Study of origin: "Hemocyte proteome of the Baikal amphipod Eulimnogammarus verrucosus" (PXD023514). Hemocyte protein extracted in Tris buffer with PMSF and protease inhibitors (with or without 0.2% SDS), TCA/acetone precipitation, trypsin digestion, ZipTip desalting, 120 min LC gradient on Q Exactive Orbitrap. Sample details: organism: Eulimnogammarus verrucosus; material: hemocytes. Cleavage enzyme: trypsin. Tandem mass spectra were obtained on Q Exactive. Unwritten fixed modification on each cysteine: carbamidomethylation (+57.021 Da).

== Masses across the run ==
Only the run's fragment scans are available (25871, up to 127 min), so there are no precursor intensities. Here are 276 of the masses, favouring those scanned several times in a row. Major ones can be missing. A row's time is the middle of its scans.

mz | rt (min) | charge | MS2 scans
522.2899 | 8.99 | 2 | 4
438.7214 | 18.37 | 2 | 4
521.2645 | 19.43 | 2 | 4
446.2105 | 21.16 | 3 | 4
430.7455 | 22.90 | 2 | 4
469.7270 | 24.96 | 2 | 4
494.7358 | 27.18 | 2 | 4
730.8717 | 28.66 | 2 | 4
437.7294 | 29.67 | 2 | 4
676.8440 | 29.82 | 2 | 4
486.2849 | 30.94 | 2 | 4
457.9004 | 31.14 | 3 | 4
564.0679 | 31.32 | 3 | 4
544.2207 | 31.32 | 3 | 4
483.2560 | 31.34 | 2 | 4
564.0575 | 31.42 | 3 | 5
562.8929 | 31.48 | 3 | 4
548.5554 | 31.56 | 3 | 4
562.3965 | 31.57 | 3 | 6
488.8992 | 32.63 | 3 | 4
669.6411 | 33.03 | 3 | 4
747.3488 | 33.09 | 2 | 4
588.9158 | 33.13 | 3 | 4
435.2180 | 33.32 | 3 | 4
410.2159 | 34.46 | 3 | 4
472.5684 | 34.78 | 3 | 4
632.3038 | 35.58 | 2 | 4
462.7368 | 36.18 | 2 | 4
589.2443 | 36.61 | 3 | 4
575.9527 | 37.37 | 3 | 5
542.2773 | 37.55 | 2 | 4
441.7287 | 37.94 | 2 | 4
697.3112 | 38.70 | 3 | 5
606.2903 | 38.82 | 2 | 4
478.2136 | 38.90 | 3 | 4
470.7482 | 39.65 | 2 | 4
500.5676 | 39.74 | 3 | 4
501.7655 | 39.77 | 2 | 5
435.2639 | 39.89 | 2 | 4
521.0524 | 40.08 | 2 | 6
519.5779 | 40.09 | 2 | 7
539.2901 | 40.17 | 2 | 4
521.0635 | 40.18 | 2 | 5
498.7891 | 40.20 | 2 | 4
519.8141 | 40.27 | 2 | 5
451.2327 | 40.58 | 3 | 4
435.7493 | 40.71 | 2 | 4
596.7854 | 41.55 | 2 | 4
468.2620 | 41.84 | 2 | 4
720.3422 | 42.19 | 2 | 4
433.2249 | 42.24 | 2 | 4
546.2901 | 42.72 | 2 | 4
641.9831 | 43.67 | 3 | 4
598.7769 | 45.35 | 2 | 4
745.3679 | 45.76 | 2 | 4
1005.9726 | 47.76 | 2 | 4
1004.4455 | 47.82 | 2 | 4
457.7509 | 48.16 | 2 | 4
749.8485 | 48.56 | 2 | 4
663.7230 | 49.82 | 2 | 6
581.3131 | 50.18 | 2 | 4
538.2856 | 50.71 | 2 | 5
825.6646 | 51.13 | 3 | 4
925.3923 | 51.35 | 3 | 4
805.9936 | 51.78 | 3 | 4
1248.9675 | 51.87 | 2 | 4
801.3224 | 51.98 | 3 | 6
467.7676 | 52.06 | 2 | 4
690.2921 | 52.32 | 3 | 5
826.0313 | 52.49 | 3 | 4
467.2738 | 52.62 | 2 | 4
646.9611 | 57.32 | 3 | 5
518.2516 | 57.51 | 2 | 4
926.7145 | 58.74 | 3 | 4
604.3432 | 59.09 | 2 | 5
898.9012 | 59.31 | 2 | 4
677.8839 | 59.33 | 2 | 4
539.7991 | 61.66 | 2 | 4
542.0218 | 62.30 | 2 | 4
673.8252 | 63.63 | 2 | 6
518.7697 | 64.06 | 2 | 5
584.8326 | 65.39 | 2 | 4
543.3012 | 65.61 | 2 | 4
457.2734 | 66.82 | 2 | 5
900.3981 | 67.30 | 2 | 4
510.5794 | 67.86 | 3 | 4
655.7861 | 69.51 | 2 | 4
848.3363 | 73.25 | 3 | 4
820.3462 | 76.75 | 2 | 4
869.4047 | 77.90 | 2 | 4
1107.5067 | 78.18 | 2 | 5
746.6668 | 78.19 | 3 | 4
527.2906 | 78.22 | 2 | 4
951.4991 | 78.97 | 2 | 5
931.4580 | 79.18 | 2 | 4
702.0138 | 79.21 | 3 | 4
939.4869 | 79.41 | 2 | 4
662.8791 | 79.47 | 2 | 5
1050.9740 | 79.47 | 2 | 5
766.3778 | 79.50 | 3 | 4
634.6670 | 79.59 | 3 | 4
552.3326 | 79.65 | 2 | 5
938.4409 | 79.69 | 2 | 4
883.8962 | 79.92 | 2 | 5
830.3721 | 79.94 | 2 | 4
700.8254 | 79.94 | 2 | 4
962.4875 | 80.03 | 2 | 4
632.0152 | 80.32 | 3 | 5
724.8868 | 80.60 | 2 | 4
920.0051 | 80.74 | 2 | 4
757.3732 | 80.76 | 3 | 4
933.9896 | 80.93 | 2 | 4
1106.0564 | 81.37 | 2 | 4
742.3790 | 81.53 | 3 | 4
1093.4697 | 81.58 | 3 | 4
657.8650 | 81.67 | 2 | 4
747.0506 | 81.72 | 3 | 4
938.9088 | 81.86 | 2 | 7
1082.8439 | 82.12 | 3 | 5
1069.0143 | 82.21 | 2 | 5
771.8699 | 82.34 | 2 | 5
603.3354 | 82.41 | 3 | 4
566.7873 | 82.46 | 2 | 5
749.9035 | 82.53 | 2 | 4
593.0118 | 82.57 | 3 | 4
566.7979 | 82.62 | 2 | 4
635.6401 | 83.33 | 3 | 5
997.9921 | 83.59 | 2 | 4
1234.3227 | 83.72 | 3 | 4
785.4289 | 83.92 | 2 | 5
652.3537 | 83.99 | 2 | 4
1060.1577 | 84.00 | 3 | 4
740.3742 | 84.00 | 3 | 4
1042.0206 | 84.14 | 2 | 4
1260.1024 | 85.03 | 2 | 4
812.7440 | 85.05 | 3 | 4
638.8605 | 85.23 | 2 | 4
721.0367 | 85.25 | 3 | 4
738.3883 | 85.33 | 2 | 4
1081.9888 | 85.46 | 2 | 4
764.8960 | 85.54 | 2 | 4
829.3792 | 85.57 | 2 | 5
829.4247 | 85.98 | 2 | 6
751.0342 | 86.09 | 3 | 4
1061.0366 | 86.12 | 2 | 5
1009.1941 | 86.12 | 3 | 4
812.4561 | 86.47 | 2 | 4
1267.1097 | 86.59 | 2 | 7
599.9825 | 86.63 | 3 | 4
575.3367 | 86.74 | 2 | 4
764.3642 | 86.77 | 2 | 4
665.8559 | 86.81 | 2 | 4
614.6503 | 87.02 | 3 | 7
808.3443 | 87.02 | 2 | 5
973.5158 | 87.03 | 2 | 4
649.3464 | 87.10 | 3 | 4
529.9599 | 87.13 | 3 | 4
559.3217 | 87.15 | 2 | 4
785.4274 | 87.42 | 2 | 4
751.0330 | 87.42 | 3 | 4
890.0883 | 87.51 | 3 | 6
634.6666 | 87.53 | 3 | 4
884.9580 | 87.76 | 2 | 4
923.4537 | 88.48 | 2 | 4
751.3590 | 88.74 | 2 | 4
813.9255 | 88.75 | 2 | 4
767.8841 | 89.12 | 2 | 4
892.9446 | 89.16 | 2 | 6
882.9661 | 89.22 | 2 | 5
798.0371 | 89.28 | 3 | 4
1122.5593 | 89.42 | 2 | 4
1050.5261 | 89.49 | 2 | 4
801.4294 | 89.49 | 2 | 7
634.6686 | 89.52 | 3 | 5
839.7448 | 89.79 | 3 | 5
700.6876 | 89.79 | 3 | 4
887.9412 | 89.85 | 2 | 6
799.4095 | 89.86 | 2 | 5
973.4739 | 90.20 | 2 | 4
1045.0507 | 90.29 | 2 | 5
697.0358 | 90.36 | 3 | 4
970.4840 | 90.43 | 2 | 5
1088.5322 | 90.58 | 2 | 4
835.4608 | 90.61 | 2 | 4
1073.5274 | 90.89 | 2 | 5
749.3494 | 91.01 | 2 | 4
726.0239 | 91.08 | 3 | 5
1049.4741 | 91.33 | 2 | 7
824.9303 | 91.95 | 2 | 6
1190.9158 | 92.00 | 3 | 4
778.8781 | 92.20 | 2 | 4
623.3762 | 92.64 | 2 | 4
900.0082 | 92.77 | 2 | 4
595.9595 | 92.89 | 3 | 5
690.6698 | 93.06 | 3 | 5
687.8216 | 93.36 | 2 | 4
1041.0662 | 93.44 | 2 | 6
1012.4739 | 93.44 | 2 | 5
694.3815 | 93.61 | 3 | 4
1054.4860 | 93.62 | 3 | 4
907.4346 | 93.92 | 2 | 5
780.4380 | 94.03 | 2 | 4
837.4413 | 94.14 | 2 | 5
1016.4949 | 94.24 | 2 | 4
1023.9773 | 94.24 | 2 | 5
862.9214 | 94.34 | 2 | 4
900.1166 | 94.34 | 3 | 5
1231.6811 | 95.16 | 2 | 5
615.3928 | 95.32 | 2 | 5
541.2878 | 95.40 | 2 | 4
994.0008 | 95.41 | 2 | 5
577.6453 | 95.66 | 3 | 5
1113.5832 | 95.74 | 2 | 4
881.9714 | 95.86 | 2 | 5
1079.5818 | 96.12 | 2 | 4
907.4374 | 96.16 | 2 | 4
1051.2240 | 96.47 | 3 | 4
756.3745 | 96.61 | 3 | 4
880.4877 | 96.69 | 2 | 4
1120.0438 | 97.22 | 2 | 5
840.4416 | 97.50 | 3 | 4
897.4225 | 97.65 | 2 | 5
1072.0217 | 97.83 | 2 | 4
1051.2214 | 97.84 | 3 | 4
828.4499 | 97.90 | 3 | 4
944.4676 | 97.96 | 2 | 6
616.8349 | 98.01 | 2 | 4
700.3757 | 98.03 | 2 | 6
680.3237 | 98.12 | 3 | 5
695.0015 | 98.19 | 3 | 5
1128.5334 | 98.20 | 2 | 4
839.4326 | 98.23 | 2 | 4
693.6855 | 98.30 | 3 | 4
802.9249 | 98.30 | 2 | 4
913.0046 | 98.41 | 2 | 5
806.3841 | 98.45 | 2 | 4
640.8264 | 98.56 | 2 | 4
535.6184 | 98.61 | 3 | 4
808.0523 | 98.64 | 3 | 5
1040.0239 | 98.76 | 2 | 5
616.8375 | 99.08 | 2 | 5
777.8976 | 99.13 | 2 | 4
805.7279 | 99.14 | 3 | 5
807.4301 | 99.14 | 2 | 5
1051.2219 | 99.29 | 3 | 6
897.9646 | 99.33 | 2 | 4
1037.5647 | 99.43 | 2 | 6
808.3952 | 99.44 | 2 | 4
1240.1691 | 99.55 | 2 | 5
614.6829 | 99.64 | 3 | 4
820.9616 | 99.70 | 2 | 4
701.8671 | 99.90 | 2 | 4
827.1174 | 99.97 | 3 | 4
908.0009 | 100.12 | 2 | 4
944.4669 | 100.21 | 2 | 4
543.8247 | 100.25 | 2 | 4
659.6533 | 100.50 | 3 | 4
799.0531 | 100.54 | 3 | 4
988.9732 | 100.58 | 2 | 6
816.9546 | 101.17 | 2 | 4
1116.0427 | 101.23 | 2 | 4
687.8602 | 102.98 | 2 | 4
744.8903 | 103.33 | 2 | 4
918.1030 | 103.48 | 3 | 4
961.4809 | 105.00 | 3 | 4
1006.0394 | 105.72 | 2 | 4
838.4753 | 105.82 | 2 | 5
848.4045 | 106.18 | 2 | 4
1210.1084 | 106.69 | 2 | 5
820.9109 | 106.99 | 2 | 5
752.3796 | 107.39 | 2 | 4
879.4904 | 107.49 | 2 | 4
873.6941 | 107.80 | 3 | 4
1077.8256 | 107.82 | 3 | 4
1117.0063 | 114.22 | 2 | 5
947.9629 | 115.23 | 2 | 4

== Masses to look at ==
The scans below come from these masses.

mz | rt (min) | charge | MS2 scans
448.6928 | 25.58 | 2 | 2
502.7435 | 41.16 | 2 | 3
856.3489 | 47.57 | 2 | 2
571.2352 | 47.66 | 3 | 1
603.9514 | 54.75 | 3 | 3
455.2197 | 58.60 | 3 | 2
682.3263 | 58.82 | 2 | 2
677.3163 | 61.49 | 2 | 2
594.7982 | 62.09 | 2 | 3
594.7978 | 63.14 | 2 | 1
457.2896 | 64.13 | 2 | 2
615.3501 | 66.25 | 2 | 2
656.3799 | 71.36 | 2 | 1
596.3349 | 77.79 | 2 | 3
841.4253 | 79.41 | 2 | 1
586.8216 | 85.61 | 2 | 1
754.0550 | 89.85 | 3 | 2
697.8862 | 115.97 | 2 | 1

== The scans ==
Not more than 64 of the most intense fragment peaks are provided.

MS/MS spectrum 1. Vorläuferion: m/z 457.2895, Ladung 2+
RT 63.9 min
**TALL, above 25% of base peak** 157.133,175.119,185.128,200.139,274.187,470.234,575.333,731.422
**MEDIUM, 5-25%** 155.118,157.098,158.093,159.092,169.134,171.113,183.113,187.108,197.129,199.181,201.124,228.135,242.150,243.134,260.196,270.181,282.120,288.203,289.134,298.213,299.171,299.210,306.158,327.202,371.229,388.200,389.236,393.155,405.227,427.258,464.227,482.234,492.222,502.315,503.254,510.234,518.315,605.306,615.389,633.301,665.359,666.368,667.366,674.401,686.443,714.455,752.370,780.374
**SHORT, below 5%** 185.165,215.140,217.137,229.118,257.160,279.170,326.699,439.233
Proposed sequence: not identified

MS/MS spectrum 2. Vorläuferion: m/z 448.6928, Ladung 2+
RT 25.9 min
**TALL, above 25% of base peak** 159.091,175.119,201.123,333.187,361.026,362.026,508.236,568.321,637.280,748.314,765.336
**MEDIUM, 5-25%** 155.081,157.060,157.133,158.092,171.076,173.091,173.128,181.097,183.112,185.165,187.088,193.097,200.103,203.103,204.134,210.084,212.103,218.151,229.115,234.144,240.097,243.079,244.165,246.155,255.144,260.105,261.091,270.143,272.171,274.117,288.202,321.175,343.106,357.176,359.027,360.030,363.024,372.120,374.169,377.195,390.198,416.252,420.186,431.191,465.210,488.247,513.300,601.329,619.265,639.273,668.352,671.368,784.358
Proposed sequence: MQEMMAR
Estimated probability: 99%
Could also be: n/a
Identified fragments: y1-NH3+ at 158.092 | y1+ at 175.119 | b2-NH3+ at 243.079 | y2+ at 246.155 | b2+ at 260.105 | b3-NH3+ at 372.120 | y6-H2O++ at 374.169 | y3+ at 377.195 | y4+ at 508.236 | y5-H2O+ at 619.265 | y5+ at 637.280 | y6-NH3+ at 748.314 | y6+ at 765.336

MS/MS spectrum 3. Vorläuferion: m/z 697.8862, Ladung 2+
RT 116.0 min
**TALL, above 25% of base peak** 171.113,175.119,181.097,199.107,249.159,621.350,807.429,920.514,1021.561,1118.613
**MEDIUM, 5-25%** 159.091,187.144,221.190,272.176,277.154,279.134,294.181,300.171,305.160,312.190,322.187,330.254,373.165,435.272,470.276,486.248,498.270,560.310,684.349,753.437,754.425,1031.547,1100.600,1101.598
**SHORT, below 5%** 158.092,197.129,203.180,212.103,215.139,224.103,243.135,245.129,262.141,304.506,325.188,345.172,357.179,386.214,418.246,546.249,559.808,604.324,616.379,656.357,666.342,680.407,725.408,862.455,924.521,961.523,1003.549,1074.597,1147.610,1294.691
Proposed sequence: IYPTLWWIFR
Estimated probability: 98%
Could also be: n/a
Identified fragments: y1-NH3+ at 158.092 | W immonium at 159.091 | PT-CO internal at 171.113 | y1+ at 175.119 | PT-H2O internal at 181.097 | TL-CO internal at 187.144 | TL-H2O internal at 197.129 | PT internal at 199.107 | TL internal at 215.139 | a2+ at 249.159 | LW-CO internal at 272.176 | b2+ at 277.154 | PTL-H2O internal at 294.181 | LW internal at 300.171 | y2-NH3+ at 305.160 | PTL internal at 312.190 | y2+ at 322.187 | WW-CO internal at 345.172 | WW internal at 373.165 | y3-NH3+ at 418.246 | y3+ at 435.272 | LWW internal at 486.248 | PTLW internal at 498.270 | y8++ at 559.808 | y8++ iso1 at 560.310 | y4-NH3+ at 604.324 | y4+ at 621.350 | PTLWW internal at 684.349 | y5+ at 807.429 | y6+ at 920.514 | y7-H2O+ at 1003.549 | y7+ at 1021.561 | y8-H2O+ at 1100.600 | y8-H2O+ iso1 at 1101.598 | y8+ at 1118.613

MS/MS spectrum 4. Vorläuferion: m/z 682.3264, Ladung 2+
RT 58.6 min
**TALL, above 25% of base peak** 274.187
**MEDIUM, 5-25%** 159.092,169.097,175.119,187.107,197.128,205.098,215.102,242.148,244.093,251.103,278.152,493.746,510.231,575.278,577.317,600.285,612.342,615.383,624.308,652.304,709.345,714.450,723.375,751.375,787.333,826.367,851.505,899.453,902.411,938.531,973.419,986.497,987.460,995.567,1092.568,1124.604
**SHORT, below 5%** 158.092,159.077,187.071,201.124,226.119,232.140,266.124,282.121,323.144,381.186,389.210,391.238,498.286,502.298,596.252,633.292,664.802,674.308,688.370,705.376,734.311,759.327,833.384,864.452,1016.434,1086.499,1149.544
Proposed sequence: VDYSGHQWLMK
Estimated probability: 99%
Could also be: n/a
Identified fragments: W immonium at 159.092 | a2+ at 187.107 | b2+ at 215.102 | y2+ at 278.152 | SGH internal at 282.121 | GHQ internal at 323.144 | y3+ at 391.238 | y8++ at 493.746 | y9++ at 575.278 | y4+ at 577.317 | y5+ at 705.376 | b7+ at 787.333 | y7+ at 899.453 | b8+ at 973.419 | y8+ at 986.497 | b9+ at 1086.499 | y9+ at 1149.544

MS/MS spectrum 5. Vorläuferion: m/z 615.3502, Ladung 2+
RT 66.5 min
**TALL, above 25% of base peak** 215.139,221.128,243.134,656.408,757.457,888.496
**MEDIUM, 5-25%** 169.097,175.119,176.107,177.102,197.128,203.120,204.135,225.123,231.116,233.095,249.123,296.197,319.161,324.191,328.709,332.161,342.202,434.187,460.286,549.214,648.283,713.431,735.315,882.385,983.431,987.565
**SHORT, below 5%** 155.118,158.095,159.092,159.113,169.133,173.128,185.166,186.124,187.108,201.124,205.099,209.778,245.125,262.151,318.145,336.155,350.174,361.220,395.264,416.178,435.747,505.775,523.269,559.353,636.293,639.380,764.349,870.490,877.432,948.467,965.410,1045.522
Proposed sequence: ELVMTPVVVSR
Estimated probability: 99%
Could also be: n/a
Identified fragments: VS-CO internal at 159.113 | VS-H2O internal at 169.097 | PV-CO internal at 169.133 | y1+ at 175.119 | VS internal at 187.108 | PV internal at 197.128 | VM-CO internal at 203.120 | MT-CO internal at 205.099 | a2+ at 215.139 | b2-H2O+ at 225.123 | VM internal at 231.116 | MT internal at 233.095 | b2+ at 243.134 | y2-NH3+ at 245.125 | y2+ at 262.151 | PVV internal at 296.197 | b3-H2O+ at 324.191 | y6++ at 328.709 | VMT internal at 332.161 | b3+ at 342.202 | y3+ at 361.220 | PVVV internal at 395.264 | y8-H2O++ at 435.747 | y4+ at 460.286 | y5+ at 559.353 | y6-NH3+ at 639.380 | y6+ at 656.408 | y7+ at 757.457 | y8-H2O+ at 870.490 | y8+ at 888.496 | y9+ at 987.565

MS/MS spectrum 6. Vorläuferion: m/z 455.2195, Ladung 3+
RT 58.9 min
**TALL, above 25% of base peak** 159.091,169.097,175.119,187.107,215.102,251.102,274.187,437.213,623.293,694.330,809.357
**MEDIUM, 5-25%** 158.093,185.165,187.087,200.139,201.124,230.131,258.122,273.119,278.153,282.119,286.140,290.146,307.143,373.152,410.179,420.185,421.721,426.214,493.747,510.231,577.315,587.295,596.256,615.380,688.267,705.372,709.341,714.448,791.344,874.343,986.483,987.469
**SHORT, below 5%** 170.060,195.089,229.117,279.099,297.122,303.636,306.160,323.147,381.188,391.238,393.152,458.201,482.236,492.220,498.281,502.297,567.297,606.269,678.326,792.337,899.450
Same neutral mass as scan 4, at another charge and at about the same time. Recurring here: scan 4's b2+, y2+, y3+, y4+, y5+, y7+, y8+ and y8++.
Proposed sequence: VDYSGHQWLMK
Estimated probability: 99%
Could also be: n/a
Identified fragments: W immonium at 159.091 | a2+ at 187.107 | b2+ at 215.102 | y2+ at 278.153 | SGH internal at 282.119 | GHQ internal at 323.147 | y3+ at 391.238 | SGHQ internal at 410.179 | y6++ at 421.721 | y8++ at 493.747 | y4+ at 577.315 | y5+ at 705.372 | y7+ at 899.450 | y8+ at 986.483

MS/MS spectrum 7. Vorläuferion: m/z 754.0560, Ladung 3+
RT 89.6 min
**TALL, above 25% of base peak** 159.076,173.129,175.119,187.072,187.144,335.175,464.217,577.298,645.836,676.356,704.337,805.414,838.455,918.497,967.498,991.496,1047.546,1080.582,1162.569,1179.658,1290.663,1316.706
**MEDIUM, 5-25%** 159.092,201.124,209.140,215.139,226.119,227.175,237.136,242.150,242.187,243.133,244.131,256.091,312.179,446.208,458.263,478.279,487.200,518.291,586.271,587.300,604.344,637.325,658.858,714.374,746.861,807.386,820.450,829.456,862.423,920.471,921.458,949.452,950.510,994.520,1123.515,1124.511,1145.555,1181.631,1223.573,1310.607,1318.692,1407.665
Proposed sequence: DASSGWGAVVHIIEPHQVTTR
Estimated probability: 90%
Could also be: n/a
Identified fragments: a2+ at 159.076 | W immonium at 159.092 | y1+ at 175.119 | b2+ at 187.072 | b3-H2O+ at 256.091 | y5+ at 604.344 | y7-H2O+ at 820.450 | y7+ at 838.455 | y17++ at 950.510 | y8+ at 967.498 | y9+ at 1080.582 | b12-H2O+ at 1162.569

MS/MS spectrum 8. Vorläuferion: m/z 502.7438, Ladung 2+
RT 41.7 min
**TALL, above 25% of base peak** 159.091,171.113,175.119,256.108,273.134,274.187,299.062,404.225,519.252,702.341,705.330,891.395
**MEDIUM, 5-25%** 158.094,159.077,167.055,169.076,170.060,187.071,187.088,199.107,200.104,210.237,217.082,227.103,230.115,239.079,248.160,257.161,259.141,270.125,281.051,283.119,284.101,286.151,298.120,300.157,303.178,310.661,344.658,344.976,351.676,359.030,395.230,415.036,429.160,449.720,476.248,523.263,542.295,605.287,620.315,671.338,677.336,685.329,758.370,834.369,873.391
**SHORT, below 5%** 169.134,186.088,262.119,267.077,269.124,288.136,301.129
Proposed sequence: LGEWDTQR
Estimated probability: 99%
Could also be: n/a
Identified fragments: y1-NH3+ at 158.094 | W immonium at 159.091 | b2+ at 171.113 | y1+ at 175.119 | y2-NH3+ at 286.151 | b3+ at 300.157 | y2+ at 303.178 | y5-NH3++ at 344.658 | y3+ at 404.225 | y4+ at 519.252 | y5+ at 705.330 | y6+ at 834.369 | y7-H2O+ at 873.391 | y7+ at 891.395

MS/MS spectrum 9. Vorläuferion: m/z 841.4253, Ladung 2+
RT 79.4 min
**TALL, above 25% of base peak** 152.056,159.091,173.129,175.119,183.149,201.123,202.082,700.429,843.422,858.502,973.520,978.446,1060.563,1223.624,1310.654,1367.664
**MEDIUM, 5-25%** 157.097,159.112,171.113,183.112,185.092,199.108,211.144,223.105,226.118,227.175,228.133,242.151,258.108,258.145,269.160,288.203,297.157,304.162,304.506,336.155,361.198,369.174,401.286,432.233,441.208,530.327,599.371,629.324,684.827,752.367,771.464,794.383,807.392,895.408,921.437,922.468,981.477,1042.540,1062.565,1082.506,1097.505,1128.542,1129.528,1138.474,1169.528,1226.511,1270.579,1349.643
Proposed sequence: GGSLGSYSDSAGIEIIR
Estimated probability: 99%
Could also be: n/a
Identified fragments: LG internal at 171.113 | SL-CO internal at 173.129 | y1+ at 175.119 | SL-H2O internal at 183.112 | SL internal at 201.123 | b3+ at 202.082 | II internal at 227.175 | AGI internal at 242.151 | GSL internal at 258.145 | y2+ at 288.203 | b4-H2O+ at 297.157 | y3+ at 401.286 | b6-H2O+ at 441.208 | y4+ at 530.327 | y6+ at 700.429 | y7+ at 771.464 | y8+ at 858.502 | y9+ at 973.520 | y10-H2O+ at 1042.540 | y10+ at 1060.563 | y11+ at 1223.624 | y12+ at 1310.654 | y13-H2O+ at 1349.643 | y13+ at 1367.664

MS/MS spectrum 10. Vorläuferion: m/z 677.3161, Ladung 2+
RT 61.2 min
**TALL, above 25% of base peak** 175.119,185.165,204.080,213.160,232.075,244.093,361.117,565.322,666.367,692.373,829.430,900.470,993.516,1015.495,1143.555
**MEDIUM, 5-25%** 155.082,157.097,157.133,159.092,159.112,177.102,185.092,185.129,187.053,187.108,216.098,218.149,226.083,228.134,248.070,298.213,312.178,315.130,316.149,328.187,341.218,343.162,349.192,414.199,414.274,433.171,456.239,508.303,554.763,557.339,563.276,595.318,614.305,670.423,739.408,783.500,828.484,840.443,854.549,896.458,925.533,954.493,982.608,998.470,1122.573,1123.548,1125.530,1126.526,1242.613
Proposed sequence: CAEPGFPGVYTR
Estimated probability: 99%
Could also be: n/a
Identified fragments: y1+ at 175.119 | a2+ at 204.080 | b2+ at 232.075 | b3+ at 361.117 | y5+ at 595.318 | y6+ at 692.373 | y8+ at 896.458 | y9+ at 993.516

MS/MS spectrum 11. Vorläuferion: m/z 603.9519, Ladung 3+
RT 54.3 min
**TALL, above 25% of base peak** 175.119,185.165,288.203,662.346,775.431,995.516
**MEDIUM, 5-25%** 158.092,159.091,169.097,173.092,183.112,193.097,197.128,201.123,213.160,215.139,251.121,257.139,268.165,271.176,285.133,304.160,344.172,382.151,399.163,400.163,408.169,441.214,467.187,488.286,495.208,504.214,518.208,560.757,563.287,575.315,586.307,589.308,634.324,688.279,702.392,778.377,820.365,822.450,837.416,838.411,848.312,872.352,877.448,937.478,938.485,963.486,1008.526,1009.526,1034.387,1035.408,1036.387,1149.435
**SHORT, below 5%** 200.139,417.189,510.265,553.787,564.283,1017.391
Proposed sequence: HFDKDGN(+0.98)GYISSAELR
Estimated probability: 85%
Could also be: none of these (15%)
Identified fragments: y1-NH3+ at 158.092 | y1+ at 175.119 | IS-H2O internal at 183.112 | IS internal at 201.123 | a2+ at 257.139 | y2-NH3+ at 271.176 | b2+ at 285.133 | y2+ at 288.203 | b3-H2O+ at 382.151 | b7-H2O++ at 399.163 | b3+ at 400.163 | b7++ at 408.169 | y4+ at 488.286 | b9++ at 518.208 | y5+ at 575.315 | y6+ at 662.346 | y7+ at 775.431 | b8+ at 872.352 | y8+ at 938.485 | y9+ at 995.516 | b9+ at 1035.408

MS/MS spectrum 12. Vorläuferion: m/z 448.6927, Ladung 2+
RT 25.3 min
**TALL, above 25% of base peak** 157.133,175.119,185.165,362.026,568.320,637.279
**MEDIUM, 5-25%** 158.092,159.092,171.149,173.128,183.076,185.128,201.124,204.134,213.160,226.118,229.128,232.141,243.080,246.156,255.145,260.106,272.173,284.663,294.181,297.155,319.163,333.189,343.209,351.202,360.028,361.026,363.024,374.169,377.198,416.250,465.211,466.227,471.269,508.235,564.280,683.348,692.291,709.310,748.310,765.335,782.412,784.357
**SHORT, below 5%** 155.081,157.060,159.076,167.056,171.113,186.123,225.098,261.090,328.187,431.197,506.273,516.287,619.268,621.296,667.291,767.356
Same precursor as scan 2. Shared peaks include that scan's b2+, y1+, y2+, y3+, y4+, y5+ and y6+.
Proposed sequence: MQEMMAR
Estimated probability: 99%
Could also be: n/a
Identified fragments: y1-NH3+ at 158.092 | y1+ at 175.119 | y2-NH3+ at 229.128 | b2-NH3+ at 243.080 | y2+ at 246.156 | b2+ at 260.106 | y6-H2O++ at 374.169 | y3+ at 377.198 | y4+ at 508.235 | y5-H2O+ at 619.268 | y5+ at 637.279 | y6-NH3+ at 748.310 | y6+ at 765.335

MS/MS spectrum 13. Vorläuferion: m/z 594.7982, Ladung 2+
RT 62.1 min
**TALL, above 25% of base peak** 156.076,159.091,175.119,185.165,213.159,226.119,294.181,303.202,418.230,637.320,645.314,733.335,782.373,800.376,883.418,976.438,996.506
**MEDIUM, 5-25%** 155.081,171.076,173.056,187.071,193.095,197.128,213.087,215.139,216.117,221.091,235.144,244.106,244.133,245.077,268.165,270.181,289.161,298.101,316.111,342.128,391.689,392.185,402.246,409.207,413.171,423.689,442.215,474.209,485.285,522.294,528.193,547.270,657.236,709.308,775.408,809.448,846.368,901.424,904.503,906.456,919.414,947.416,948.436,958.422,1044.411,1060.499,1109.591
Proposed sequence: NPAMLQEVMR
Estimated probability: 90%
Could also be: n/a
Identified fragments: y1+ at 175.119 | b6-H2O+ at 637.320 | y5-NH3+ at 645.314 | y6+ at 775.408 | b8+ at 883.418 | y7+ at 906.456

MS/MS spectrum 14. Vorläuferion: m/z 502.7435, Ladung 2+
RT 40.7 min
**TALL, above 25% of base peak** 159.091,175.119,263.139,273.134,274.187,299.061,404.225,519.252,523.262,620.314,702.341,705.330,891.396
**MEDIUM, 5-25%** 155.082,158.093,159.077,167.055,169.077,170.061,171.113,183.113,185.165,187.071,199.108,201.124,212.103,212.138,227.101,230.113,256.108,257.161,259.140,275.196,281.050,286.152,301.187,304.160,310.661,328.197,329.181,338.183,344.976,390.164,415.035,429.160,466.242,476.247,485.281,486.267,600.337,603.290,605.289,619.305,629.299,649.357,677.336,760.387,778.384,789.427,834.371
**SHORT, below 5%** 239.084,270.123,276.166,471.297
Same precursor as scan 8. Recurring here: scan 8's b2+, y1+, y3+, y4+, y5+, y6+ and y7+.
Proposed sequence: LGEWDTQR
Estimated probability: 99%
Could also be: n/a
Identified fragments: y1-NH3+ at 158.093 | W immonium at 159.091 | b2+ at 171.113 | y1+ at 175.119 | y2-NH3+ at 286.152 | y3+ at 404.225 | y4+ at 519.252 | y5+ at 705.330 | y6+ at 834.371 | y7+ at 891.396

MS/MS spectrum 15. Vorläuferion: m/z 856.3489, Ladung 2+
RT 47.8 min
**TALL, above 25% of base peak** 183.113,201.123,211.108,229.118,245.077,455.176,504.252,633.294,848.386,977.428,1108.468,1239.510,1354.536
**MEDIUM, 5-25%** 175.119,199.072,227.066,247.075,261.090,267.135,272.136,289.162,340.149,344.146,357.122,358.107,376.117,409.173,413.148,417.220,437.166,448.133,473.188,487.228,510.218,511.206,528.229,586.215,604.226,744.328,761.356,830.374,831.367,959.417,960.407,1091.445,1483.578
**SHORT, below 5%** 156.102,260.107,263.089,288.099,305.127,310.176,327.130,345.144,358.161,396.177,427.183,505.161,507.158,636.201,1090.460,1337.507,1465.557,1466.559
Proposed sequence: EVEDMM(+15.99)EAQESQNR
Estimated probability: 99%
Could also be: n/a
Identified fragments: y1+ at 175.119 | a2+ at 201.123 | b2-H2O+ at 211.108 | ED-H2O internal at 227.066 | b2+ at 229.118 | ED internal at 245.077 | DM internal at 247.075 | y2-NH3+ at 272.136 | y2+ at 289.162 | b3-H2O+ at 340.149 | VED internal at 344.146 | EDM-H2O internal at 358.107 | b3+ at 358.161 | EDM internal at 376.117 | y3+ at 417.220 | b4-H2O+ at 455.176 | b4+ at 473.188 | y4-NH3+ at 487.228 | y4+ at 504.252 | b5-H2O+ at 586.215 | b5+ at 604.226 | y5+ at 633.294 | y6-NH3+ at 744.328 | y6+ at 761.356 | y9-H2O+ at 1090.460 | y9-NH3+ at 1091.445 | y9+ at 1108.468 | y10+ at 1239.510 | y11-NH3+ at 1337.507 | y11+ at 1354.536 | y12-H2O+ at 1465.557 | y12-NH3+ at 1466.559 | y12+ at 1483.578

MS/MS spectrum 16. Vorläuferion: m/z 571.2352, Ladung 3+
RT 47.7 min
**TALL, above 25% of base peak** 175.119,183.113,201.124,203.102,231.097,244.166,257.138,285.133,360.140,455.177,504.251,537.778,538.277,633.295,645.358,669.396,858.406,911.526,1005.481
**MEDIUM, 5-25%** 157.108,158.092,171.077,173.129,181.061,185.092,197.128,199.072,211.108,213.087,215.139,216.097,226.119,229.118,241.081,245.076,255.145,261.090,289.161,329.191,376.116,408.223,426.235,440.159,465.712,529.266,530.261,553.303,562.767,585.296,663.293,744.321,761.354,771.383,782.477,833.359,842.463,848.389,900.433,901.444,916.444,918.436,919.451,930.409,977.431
The same neutral mass as scan 15, at another charge and at about the same time. Recurring here: scan 15's b2+, y1+, y2+, y4+, y5+ and y6+.
Proposed sequence: EVEDMM(+15.99)EAQESQNR
Estimated probability: 60%
Could also be: EVEDM(+15.99)MEAQESQNR (25%)
The fragments leave the site open.
Identified fragments, assuming the first: y1-H2O+ at 157.108 | y1-NH3+ at 158.092 | y1+ at 175.119 | a2+ at 201.124 | b2-H2O+ at 211.108 | b2+ at 229.118 | y2+ at 289.161 | EDM internal at 376.116 | b4-H2O+ at 455.177 | y4+ at 504.251 | y5+ at 633.295 | y6-NH3+ at 744.321 | y6+ at 761.354

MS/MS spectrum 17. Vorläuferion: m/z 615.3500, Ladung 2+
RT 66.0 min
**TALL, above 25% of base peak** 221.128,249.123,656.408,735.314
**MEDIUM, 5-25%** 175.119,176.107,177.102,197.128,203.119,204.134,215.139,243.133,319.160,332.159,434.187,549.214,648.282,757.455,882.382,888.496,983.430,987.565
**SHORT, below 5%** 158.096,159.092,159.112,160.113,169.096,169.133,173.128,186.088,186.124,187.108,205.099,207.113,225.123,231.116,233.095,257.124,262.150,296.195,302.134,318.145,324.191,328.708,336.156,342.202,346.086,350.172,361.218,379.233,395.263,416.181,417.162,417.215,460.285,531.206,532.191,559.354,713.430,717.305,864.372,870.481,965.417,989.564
Same precursor as scan 5. The peaks in common include that scan's y3+, y4+, y5+, y6+, y6++, y7+, y8+ and y9+.
Proposed sequence: ELVMTPVVVSR
Estimated probability: 99%
Could also be: n/a
Identified fragments: y1+ at 175.119 | a2+ at 215.139 | b2-H2O+ at 225.123 | b2+ at 243.133 | y2+ at 262.150 | PVV internal at 296.195 | b3-H2O+ at 324.191 | y6++ at 328.708 | b3+ at 342.202 | y3+ at 361.218 | y7++ at 379.233 | PVVV internal at 395.263 | y4+ at 460.285 | y5+ at 559.354 | y6+ at 656.408 | y7+ at 757.455 | y8-H2O+ at 870.481 | y8+ at 888.496 | y9+ at 987.565

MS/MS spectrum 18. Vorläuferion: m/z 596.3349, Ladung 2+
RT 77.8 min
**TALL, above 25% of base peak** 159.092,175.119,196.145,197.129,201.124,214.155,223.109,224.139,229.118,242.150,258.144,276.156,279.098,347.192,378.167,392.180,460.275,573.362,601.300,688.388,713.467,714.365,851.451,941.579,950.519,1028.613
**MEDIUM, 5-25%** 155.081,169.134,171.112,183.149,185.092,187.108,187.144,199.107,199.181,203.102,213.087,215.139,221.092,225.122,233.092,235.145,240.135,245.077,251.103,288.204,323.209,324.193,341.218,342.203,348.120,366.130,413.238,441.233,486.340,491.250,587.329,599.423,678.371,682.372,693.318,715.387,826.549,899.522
Proposed sequence: QLVYDLIAEK
Estimated probability: 99%
Could also be: n/a
Identified fragments: a2+ at 214.155 | b2-H2O+ at 224.139 | b2-NH3+ at 225.122 | b2+ at 242.150 | y2-H2O+ at 258.144 | y2+ at 276.156 | b3-H2O+ at 323.209 | b3-NH3+ at 324.193 | b3+ at 341.218 | DLI internal at 342.203 | y3+ at 347.192 | VYD internal at 378.167 | YDL internal at 392.180 | DLIA internal at 413.238 | y4+ at 460.275 | LVYD internal at 491.250 | y5+ at 573.362 | precursor-H2O++ at 587.329 | b5-H2O+ at 601.300 | y6+ at 688.388 | y7+ at 851.451 | y8+ at 950.519

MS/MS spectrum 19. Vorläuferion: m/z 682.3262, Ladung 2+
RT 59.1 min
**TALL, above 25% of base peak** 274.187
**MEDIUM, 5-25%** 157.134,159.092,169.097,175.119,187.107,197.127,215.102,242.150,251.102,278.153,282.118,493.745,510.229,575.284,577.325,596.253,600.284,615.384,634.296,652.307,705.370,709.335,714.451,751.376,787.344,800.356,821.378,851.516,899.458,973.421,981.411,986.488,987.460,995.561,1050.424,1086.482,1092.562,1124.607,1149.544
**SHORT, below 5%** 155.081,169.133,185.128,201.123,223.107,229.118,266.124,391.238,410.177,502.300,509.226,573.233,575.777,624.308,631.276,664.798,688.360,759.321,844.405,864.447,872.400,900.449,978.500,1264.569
The same precursor as scan 4. Shared peaks include that scan's y3+, y4+, y5+, y7+, y8+, y8++, y9+ and y9++.
Proposed sequence: VDYSGHQWLMK
Estimated probability: 99%
Could also be: n/a
Identified fragments: W immonium at 159.092 | a2+ at 187.107 | b2+ at 215.102 | y2+ at 278.153 | SGH internal at 282.118 | y3+ at 391.238 | SGHQ internal at 410.177 | y8++ at 493.745 | GHQW internal at 509.226 | y9++ at 575.284 | y4+ at 577.325 | y5-NH3+ at 688.360 | y5+ at 705.370 | b7+ at 787.344 | y7+ at 899.458 | b8+ at 973.421 | y8+ at 986.488 | b9+ at 1086.482 | y9+ at 1149.544 | y10+ at 1264.569

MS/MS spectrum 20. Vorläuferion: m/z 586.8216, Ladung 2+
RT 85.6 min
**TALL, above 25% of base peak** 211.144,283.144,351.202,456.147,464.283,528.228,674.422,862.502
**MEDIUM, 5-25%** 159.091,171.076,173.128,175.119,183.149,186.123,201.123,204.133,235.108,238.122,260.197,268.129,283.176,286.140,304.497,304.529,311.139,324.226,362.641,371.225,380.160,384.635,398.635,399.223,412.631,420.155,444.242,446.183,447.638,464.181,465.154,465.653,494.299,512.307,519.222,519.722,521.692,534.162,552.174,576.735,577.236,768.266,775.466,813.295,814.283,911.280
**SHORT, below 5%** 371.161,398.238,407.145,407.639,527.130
Proposed sequence: YFSTPILFGK
Estimated probability: 99%
Could also be: n/a
Identified fragments: y2-H2O+ at 186.123 | y2+ at 204.133 | STP-H2O internal at 268.129 | a2+ at 283.144 | STP internal at 286.140 | b2+ at 311.139 | PIL internal at 324.226 | y3+ at 351.202 | b3-H2O+ at 380.160 | STPI internal at 399.223 | y4+ at 464.283 | y6+ at 674.422 | y7+ at 775.466 | y8+ at 862.502

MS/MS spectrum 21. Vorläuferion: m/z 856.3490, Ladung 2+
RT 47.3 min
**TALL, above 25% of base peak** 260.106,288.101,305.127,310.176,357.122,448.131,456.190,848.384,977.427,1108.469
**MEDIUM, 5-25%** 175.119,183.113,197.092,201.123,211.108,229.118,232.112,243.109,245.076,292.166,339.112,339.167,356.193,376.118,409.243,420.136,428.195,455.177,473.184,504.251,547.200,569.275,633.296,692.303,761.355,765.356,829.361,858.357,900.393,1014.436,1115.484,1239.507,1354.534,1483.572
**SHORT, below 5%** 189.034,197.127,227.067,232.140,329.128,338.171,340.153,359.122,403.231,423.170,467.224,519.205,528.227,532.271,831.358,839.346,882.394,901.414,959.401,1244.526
Same precursor as scan 15. Shared peaks include that scan's y1+, y4+, y5+, y6+, y9+, y10+, y11+ and y12+.
Proposed sequence: EVEDMM(+15.99)EAQESQNR
Estimated probability: 99%
Could also be: n/a
Identified fragments: y1+ at 175.119 | a2+ at 201.123 | b2-H2O+ at 211.108 | b2+ at 229.118 | b3-H2O+ at 340.153 | b4-H2O+ at 455.177 | b4+ at 473.184 | y4+ at 504.251 | y5+ at 633.296 | y6+ at 761.355 | y9+ at 1108.469 | y10+ at 1239.507 | y11+ at 1354.534 | y12+ at 1483.572

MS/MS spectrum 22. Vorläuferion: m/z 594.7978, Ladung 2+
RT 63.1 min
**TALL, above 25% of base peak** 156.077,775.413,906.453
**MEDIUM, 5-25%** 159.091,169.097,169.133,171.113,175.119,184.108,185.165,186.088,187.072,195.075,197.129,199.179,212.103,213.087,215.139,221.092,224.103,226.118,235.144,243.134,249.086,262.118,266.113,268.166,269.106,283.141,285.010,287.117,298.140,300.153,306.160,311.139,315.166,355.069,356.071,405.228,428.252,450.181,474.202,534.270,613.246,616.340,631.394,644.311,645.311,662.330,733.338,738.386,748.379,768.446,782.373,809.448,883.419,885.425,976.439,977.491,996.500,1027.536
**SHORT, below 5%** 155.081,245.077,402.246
The same precursor as scan 13. Shared peaks include scan 13's y1+, y6+ and y7+.
Proposed sequence: NPAMLQEVMR
Estimated probability: 99%
Could also be: n/a
Identified fragments: y1+ at 175.119 | a2+ at 184.108 | b2-NH3+ at 195.075 | b2+ at 212.103 | b3-NH3+ at 266.113 | b3+ at 283.141 | y2+ at 306.160 | y3+ at 405.228 | y4+ at 534.270 | y5+ at 662.330 | y6+ at 775.413 | y7+ at 906.453 | y8+ at 977.491

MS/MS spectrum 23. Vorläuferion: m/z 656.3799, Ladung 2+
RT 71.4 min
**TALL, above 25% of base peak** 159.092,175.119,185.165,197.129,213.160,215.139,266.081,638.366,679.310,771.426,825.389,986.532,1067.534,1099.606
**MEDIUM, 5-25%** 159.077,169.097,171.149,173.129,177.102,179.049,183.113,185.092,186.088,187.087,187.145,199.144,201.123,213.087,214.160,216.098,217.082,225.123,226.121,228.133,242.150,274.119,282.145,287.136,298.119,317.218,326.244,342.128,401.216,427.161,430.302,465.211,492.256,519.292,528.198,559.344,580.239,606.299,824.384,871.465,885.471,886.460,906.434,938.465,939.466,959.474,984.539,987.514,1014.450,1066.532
Proposed sequence: IVLTNPDEIGLK
Estimated probability: 99%
Could also be: n/a
Identified fragments: a2+ at 185.165 | b2+ at 213.160 | y3+ at 317.218 | b3+ at 326.244 | PDE internal at 342.128 | y4+ at 430.302 | y5+ at 559.344 | y7+ at 771.426 | y8+ at 885.471 | y10+ at 1099.606

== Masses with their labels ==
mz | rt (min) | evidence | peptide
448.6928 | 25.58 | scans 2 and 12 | MQEMMAR
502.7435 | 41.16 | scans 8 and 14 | LGEWDTQR
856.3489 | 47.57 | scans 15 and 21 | EVEDMM(+15.99)EAQESQNR
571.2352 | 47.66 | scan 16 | EVEDMM(+15.99)EAQESQNR (site uncertain)
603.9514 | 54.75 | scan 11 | HFDKDGN(+0.98)GYISSAELR
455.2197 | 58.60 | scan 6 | VDYSGHQWLMK
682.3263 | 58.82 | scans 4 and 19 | VDYSGHQWLMK
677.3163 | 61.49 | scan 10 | CAEPGFPGVYTR
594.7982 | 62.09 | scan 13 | NPAMLQEVMR
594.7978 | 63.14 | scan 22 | NPAMLQEVMR
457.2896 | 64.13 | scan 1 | no label
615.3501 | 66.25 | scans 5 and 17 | ELVMTPVVVSR
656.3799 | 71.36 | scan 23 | IVLTNPDEIGLK
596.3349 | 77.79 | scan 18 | QLVYDLIAEK
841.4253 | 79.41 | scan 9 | GGSLGSYSDSAGIEIIR
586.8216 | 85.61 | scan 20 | YFSTPILFGK
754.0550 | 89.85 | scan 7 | DASSGWGAVVHIIEPHQVTTR
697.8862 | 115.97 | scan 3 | IYPTLWWIFR